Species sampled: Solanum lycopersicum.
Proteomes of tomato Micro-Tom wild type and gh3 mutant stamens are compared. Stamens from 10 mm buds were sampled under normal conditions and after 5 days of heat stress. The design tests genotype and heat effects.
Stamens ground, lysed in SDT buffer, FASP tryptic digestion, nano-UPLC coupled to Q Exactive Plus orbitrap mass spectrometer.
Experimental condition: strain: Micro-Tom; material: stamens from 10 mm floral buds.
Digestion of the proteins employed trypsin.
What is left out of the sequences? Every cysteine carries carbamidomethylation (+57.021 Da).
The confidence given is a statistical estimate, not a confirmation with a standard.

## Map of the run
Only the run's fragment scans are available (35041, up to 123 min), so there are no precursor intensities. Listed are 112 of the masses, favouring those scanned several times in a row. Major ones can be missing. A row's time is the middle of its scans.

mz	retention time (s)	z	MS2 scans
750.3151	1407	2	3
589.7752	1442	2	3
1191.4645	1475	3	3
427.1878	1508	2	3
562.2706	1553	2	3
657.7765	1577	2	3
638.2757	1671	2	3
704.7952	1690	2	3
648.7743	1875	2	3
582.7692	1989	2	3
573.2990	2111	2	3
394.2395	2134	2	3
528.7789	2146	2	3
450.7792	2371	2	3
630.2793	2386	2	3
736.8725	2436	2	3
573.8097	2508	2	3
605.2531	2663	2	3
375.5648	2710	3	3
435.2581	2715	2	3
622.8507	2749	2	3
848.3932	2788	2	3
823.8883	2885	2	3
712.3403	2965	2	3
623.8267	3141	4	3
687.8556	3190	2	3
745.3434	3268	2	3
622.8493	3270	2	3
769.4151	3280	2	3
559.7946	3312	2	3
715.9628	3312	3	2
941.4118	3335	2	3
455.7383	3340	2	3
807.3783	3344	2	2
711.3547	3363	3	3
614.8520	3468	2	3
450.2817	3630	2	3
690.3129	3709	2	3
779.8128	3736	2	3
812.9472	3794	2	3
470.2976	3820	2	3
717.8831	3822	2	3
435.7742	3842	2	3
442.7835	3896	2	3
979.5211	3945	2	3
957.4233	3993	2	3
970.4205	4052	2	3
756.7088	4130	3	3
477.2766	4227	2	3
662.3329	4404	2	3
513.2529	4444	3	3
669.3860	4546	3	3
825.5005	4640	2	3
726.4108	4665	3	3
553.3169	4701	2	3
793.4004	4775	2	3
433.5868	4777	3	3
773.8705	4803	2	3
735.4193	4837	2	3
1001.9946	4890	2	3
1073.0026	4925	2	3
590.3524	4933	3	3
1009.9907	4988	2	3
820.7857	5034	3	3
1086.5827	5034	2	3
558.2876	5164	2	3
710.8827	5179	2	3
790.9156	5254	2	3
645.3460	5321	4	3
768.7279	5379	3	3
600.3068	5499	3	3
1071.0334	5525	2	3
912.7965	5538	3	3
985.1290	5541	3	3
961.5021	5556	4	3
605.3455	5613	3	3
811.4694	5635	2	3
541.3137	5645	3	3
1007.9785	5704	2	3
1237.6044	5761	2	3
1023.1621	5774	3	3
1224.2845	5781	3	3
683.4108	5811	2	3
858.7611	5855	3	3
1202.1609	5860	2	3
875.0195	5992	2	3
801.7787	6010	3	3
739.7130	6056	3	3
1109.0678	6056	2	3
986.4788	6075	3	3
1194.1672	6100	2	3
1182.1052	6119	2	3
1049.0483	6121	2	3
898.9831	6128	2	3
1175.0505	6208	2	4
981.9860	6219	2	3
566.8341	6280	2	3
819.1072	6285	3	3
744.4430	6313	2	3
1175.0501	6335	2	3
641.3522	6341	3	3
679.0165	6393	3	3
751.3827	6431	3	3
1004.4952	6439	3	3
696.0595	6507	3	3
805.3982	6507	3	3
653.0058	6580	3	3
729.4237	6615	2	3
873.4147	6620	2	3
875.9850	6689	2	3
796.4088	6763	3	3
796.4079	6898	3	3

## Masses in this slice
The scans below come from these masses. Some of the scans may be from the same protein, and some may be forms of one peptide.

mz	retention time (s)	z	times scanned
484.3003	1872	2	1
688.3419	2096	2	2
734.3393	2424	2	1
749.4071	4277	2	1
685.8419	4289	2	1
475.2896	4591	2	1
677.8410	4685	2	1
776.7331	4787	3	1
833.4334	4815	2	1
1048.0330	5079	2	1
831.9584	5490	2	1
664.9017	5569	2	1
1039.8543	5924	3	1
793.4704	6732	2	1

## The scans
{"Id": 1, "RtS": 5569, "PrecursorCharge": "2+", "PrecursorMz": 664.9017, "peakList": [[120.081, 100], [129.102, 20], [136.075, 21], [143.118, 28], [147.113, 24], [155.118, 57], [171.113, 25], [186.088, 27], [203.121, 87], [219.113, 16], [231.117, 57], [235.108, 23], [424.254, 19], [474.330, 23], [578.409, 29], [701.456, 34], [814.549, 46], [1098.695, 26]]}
First choice: VMANVLVQTILK
Match confidence: probable
Fragment ions:
203.121  a2
231.117  b2
814.549  y7
701.456  y6
186.088  int. AN
1098.695  y10
147.113  y1
474.330  y4
129.102  y1-18

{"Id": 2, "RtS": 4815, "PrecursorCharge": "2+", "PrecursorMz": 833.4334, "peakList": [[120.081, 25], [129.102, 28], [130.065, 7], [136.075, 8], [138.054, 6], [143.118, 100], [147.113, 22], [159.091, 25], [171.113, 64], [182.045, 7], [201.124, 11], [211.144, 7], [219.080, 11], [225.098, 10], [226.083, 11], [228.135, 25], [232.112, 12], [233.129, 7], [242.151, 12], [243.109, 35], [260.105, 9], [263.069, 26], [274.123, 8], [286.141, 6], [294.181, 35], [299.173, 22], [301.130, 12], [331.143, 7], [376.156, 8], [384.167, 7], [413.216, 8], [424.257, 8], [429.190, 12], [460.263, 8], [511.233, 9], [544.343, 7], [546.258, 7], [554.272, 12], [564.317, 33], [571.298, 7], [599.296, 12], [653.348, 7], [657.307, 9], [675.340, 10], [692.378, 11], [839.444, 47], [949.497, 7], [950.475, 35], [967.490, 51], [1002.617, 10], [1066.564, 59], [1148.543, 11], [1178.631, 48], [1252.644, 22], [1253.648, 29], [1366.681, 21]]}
First choice: unidentified

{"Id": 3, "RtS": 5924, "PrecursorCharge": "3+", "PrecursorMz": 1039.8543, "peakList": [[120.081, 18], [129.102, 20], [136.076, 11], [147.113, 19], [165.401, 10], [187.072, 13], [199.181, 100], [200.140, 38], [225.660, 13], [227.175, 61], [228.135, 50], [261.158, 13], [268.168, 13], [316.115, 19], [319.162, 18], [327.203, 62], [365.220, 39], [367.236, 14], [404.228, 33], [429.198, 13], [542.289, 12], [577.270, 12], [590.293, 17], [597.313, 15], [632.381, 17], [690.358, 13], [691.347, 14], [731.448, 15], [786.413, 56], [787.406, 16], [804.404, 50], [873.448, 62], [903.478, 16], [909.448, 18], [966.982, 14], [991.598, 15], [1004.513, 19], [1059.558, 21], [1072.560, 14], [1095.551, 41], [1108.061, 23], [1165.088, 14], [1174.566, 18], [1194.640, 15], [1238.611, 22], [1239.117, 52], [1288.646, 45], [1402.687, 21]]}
First choice: ILEGEVFDAVLDNNGKDLDSVSPVADWAK picked at isotope +1
Match confidence: favoured
Other contenders: ILEGEVFDAVLDNN[Deamidated]GKDLDSVSPVADWAK [outside chance]
Deamidation and a 13C precursor both add about 1 Da.
Fragment ions (top candidate):
199.181  a2
873.448  y8
227.175  b2
786.413  y7
1239.117  y23^2+ isotope
200.140  y2-18
404.228  y3
1238.611  y23^2+
1402.687  y13
1059.558  y10
129.102  y1-18
316.115  int. EGE
147.113  y1
120.081  F immonium
1174.566  y11
590.293  y5
1165.088  y22^2+
268.168  int. PVA
429.198  int. LEGE
542.289  b5

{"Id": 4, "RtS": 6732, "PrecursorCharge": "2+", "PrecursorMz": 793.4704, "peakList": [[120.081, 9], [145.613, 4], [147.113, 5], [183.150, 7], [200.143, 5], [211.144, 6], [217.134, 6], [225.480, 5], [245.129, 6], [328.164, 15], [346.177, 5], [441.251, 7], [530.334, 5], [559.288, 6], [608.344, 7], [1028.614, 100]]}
First choice: LPFTVPPLIFNSLK
Match confidence: probable
Fragment ions:
1028.614  y9
328.164  int. PFT-18
120.081  F immonium
183.150  a2
441.251  b4-18
608.344  y5
211.144  b2
245.129  int. PF
217.134  int. PF-28
346.177  int. PFT
147.113  y1

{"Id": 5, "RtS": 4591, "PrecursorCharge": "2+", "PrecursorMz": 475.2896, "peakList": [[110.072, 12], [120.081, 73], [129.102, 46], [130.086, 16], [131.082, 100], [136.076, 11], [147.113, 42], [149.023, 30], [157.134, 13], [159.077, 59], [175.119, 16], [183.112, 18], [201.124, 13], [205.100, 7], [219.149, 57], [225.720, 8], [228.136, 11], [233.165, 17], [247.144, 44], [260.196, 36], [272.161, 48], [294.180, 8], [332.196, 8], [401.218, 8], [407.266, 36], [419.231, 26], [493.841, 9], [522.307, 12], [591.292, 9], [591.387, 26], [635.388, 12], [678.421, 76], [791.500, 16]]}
First choice: SAISAIFLK
Match confidence: secure
Fragment ions:
131.082  a2
678.421  y6
120.081  F immonium
159.077  b2
272.161  b3
129.102  y1-18
147.113  y1
407.266  y3
260.196  y2
419.231  int. SAIF
591.387  y5
183.112  int. IS-18
130.086  y1-17
791.500  y7
201.124  int. IS
332.196  int. AIF

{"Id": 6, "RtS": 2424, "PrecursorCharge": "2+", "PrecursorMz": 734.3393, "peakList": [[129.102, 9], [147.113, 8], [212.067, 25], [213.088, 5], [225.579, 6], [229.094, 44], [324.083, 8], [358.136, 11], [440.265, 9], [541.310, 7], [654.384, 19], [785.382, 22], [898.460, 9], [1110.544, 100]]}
First choice: NNEPDLDETPAPR
Match confidence: secure
Fragment ions:
1110.544  y10
229.094  b2
212.067  b2-17
785.382  y7
358.136  b3
898.460  y8
440.265  y4
541.310  y5
213.088  int. PD

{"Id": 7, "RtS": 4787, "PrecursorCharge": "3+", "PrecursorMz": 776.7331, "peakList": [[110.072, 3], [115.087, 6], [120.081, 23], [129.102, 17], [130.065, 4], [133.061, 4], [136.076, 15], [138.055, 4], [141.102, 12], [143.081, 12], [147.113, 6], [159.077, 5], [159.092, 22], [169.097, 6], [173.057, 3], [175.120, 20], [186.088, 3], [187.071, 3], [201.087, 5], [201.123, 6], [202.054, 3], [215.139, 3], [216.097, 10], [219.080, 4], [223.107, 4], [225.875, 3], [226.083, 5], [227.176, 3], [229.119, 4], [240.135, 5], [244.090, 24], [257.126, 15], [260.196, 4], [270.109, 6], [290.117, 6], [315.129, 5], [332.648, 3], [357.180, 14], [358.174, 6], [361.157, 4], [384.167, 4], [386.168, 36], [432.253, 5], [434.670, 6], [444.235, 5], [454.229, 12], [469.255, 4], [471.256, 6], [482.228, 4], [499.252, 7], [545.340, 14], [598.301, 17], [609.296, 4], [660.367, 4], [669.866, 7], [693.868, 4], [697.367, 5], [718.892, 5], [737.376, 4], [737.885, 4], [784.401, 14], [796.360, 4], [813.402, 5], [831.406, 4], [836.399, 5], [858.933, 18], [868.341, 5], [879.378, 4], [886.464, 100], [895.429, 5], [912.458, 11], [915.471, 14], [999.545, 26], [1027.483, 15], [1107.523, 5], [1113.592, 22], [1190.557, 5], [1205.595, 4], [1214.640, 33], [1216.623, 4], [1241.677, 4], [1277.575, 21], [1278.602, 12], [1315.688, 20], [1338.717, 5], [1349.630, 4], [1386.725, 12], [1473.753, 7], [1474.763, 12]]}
First choice: AANEILGWSATTNLPEDLKER
Match confidence: secure
Fragment ions:
886.464  y7
386.168  b4
1214.640  y10
999.545  y8
159.092  W immonium
1113.592  y9
175.120  y1
1315.688  y11
858.933  y15^2+
257.126  b3
357.180  int. NEI
545.340  y4
915.471  y16^2+
1386.725  y12
143.081  b2
1474.763  y13 isotope
454.229  int. NLPE
216.097  int. TN
1473.753  y13
499.252  b5
115.087  a2
201.123  int. DL-28
358.174  a4
471.256  a5
432.253  y3
159.077  int. SA
315.129  int. ANE
660.367  y5
482.228  b5-17
693.868  y12^2+
737.376  y13^2+
229.119  int. DL
186.088  int. AN
227.176  int. IL

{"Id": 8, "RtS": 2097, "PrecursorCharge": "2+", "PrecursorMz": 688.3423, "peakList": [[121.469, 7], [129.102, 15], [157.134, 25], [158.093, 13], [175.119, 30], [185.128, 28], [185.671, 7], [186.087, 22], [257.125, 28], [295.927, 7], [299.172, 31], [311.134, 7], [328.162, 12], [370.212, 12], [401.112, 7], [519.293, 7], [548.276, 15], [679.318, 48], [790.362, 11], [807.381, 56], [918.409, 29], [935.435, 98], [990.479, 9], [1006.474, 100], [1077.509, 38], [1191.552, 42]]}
First choice: IANAAQQMSNATR
Match confidence: secure
Fragment ions:
1006.474  y9
935.435  y8
807.381  y7
679.318  y6
1191.552  y11
1077.509  y10
299.172  b3
175.119  y1
918.409  y8-17
185.128  b2
257.125  int. QQ
157.134  a2
186.087  int. AN
548.276  y5
158.093  y1-17
370.212  b4
328.162  int. AQQ

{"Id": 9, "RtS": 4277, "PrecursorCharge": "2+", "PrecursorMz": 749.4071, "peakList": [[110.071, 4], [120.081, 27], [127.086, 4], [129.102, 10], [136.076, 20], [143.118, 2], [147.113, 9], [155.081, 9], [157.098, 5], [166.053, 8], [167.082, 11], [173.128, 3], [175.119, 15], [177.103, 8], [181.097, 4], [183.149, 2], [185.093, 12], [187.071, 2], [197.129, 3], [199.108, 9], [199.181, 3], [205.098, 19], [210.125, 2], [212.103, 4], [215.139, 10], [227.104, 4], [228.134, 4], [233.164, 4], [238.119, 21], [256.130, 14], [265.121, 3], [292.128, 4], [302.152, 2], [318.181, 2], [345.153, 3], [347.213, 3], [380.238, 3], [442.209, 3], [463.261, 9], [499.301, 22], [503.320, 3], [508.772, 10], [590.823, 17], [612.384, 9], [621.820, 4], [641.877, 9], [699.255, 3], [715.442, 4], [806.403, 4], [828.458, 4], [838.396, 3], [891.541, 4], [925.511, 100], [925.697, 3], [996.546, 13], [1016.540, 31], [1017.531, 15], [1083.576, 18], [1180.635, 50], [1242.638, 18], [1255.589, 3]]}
First choice: GFLPSAPSEIPVQR
Match confidence: secure
Fragment ions:
925.511  y8
1180.635  y11
120.081  F immonium
499.301  y4
205.098  b2
1083.576  y10
590.823  y11^2+
175.119  y1
996.546  y9
185.093  int. PS
167.082  int. PS-18
612.384  y5
463.261  y8^2+
177.103  a2
157.098  int. PS-28
228.134  int. VQ
828.458  y7
197.129  int. PV
318.181  b3
Likely interfering peptide: GPTPEPLCQVMLR/2 at m/z 749.38, with b2 155.081, b3 256.130, y6 806.403, y8 1016.540, y10 1242.638

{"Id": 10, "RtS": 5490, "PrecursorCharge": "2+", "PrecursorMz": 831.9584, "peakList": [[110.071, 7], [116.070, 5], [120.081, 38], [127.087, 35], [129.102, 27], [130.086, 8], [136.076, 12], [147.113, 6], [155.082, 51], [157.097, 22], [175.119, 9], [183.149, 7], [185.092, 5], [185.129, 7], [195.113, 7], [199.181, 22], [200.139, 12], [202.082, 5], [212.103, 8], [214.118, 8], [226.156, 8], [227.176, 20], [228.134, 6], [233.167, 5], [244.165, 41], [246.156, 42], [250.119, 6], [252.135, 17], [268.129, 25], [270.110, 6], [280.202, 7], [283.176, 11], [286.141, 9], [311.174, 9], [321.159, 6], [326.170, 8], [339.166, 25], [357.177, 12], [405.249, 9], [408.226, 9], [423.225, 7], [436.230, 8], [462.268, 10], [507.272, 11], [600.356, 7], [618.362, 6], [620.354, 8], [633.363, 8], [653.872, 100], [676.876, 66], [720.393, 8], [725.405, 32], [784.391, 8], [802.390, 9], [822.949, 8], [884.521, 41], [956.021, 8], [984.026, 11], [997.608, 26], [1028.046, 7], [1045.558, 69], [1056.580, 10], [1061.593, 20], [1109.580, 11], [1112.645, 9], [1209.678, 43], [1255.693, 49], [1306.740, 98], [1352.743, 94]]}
First choice: GVGPPPIPIDEFSLPK
Match confidence: secure
Fragment ions:
1352.743  y12
1045.558  y9
676.876  y12^2+
1255.693  y11
244.165  y2
120.081  F immonium
725.405  y13^2+
129.102  a2
157.097  b2
252.135  int. GPP
283.176  a4
311.174  b4
408.226  b5
405.249  int. PPPI
326.170  int. PID
633.363  int. PPIPID
720.393  y6
130.086  y1-17
214.118  b3
226.156  y2-18
822.949  precursor-18^2+
600.356  b7-18
618.362  b7
147.113  y1

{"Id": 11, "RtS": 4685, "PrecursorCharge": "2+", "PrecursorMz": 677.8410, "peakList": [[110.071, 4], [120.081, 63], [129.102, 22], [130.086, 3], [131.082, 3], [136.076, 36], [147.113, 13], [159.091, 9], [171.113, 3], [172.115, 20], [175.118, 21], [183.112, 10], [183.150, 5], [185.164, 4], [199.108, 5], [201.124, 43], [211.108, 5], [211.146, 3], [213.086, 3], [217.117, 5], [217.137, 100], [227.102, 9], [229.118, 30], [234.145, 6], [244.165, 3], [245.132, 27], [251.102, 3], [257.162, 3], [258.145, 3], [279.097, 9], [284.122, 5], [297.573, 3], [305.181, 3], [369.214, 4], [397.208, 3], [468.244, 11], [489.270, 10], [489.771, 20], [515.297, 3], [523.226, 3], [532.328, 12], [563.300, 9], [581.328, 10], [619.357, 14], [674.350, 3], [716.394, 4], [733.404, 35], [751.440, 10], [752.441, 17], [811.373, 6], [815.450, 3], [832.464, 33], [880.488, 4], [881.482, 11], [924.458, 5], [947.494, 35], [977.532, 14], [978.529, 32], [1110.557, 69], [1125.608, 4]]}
First choice: MIYDVNSPLFR
Match confidence: probable
Fragment ions:
217.137  a2
1110.557  y9
120.081  F immonium
136.076  Y immonium
733.404  y6
947.494  y8
832.464  y7
245.132  b2
175.118  y1
619.357  y5
532.328  y4
279.097  int. YD
183.150  int. PL-28
815.450  y7-17
523.226  b4
515.297  y4-17
211.146  int. PL
251.102  int. YD-28
Likely interfering peptide: EVFPEGILYASK/2 at m/z 676.86, with y1 147.113, b2 229.118, y2 234.145, y3 305.181, y4 468.244, y5 581.328, y7 751.440, y9 977.532

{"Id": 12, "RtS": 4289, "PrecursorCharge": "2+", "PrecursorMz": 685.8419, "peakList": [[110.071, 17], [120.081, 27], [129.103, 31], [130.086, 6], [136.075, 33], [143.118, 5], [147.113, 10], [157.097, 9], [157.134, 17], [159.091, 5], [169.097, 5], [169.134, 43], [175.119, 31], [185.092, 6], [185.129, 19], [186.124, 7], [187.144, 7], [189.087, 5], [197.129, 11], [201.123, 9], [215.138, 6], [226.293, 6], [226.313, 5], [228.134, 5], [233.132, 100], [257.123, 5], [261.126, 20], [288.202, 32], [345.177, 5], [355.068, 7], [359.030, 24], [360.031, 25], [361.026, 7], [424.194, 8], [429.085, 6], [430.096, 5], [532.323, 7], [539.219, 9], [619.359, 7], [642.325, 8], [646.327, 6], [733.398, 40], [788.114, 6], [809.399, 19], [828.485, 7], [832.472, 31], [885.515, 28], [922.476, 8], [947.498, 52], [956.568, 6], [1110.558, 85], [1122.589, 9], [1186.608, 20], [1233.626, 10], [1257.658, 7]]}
Compared with scan 11, the neutral mass is about 16.00 Da heavier. Recurring here: scan 11's y1, y4, y5, y6, y7, y8 and y9. Moved by the same mass: scan 11's b2 to 261.126, b4 to 539.219.
First choice: M[Oxidation]IYDVNSPLFR
Match confidence: secure
Fragment ions:
233.132  a2
1110.558  y9
947.498  y8
733.398  y6
136.075  Y immonium
832.472  y7
175.119  y1
120.081  F immonium
261.126  b2
197.129  b2-64
539.219  b4
157.097  int. SP-28
424.194  b3
619.359  y5
532.323  y4
185.092  int. SP

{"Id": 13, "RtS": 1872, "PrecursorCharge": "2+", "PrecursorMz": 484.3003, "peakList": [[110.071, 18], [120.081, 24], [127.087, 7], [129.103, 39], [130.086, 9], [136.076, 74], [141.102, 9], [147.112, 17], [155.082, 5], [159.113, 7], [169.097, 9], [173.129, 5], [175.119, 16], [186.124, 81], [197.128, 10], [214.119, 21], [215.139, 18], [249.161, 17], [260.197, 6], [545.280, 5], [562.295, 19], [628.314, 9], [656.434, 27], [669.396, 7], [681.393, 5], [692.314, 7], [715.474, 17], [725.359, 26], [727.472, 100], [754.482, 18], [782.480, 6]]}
First choice: no reliable match

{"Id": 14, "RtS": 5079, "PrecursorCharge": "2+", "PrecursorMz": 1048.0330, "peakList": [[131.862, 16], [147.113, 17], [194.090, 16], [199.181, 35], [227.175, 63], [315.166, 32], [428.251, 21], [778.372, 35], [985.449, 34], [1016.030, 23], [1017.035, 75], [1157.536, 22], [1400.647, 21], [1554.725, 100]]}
First choice: LIINSPGGSVTAGMGIYDAMK
Match confidence: probable
Fragment ions:
1554.725  y16
227.175  b2
199.181  a2
985.449  y9
315.166  int. INS
1157.536  y11
1400.647  y14
428.251  int. IINS
147.113  y1

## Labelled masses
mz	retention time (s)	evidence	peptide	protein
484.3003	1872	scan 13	no label	-
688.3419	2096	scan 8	IANAAQQMSNATR	Vacuolar protein sorting-associated protein 35 (A0A3Q7FFN7)
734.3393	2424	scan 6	NNEPDLDETPAPR	sterol 3beta-glucosyltransferase (A0A2D1N4Z8)
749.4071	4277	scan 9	GFLPSAPSEIPVQR	sterol 3beta-glucosyltransferase (A0A2D1N4Z8)
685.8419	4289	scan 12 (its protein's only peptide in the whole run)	M[Oxidation]IYDVNSPLFR	Wound-induced basic protein (A0A3Q7HRP7) (rests on one peptide)
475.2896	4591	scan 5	SAISAIFLK	CUL4
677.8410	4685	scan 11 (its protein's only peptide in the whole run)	MIYDVNSPLFR	Wound-induced basic protein (A0A3Q7HRP7) (rests on one peptide)
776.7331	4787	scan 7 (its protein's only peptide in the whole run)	AANEILGWSATTNLPEDLKER	NAD-dependent epimerase/dehydratase domain-containing protein (A0A3Q7I5A7) (rests on one peptide)
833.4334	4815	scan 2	no label	-
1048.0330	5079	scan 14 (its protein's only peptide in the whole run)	LIINSPGGSVTAGMGIYDAMK	ATP-dependent Clp protease proteolytic subunit (A0A3Q7FAR0) (rests on one peptide)
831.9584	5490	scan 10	GVGPPPIPIDEFSLPK	sterol 3beta-glucosyltransferase (A0A2D1N4Z8)
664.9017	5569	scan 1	VMANVLVQTILK	Vacuolar protein sorting-associated protein 35 (A0A3Q7FFN7)
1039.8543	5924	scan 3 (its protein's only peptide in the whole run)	ILEGEVFDAVLDNNGKDLDSVSPVADWAK picked at isotope +1 (uncertain)	NAD-dependent epimerase/dehydratase domain-containing protein (A0A3Q7I5A7) (rests on one peptide)
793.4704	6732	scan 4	LPFTVPPLIFNSLK	Vacuolar protein sorting-associated protein 35 (A0A3Q7FFN7)

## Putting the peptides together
- Scans 1, 4 and 8: 3 peptides of Vacuolar protein sorting-associated protein 35 (A0A3Q7FFN7). These scans cover residues 429-440, 528-541 and 703-715 of its 799 residues.
- Scans 3 and 7: 2 peptides of NAD-dependent epimerase/dehydratase domain-containing protein (LOC544217, A0A3Q7I5A7). These scans cover residues 153-181 and 355-375 of its 407 residues.
- Scans 6, 9 and 10: 3 peptides of sterol 3beta-glucosyltransferase (A0A2D1N4Z8). These scans cover residues 225-238, 518-533 and 577-589 of its 601 residues.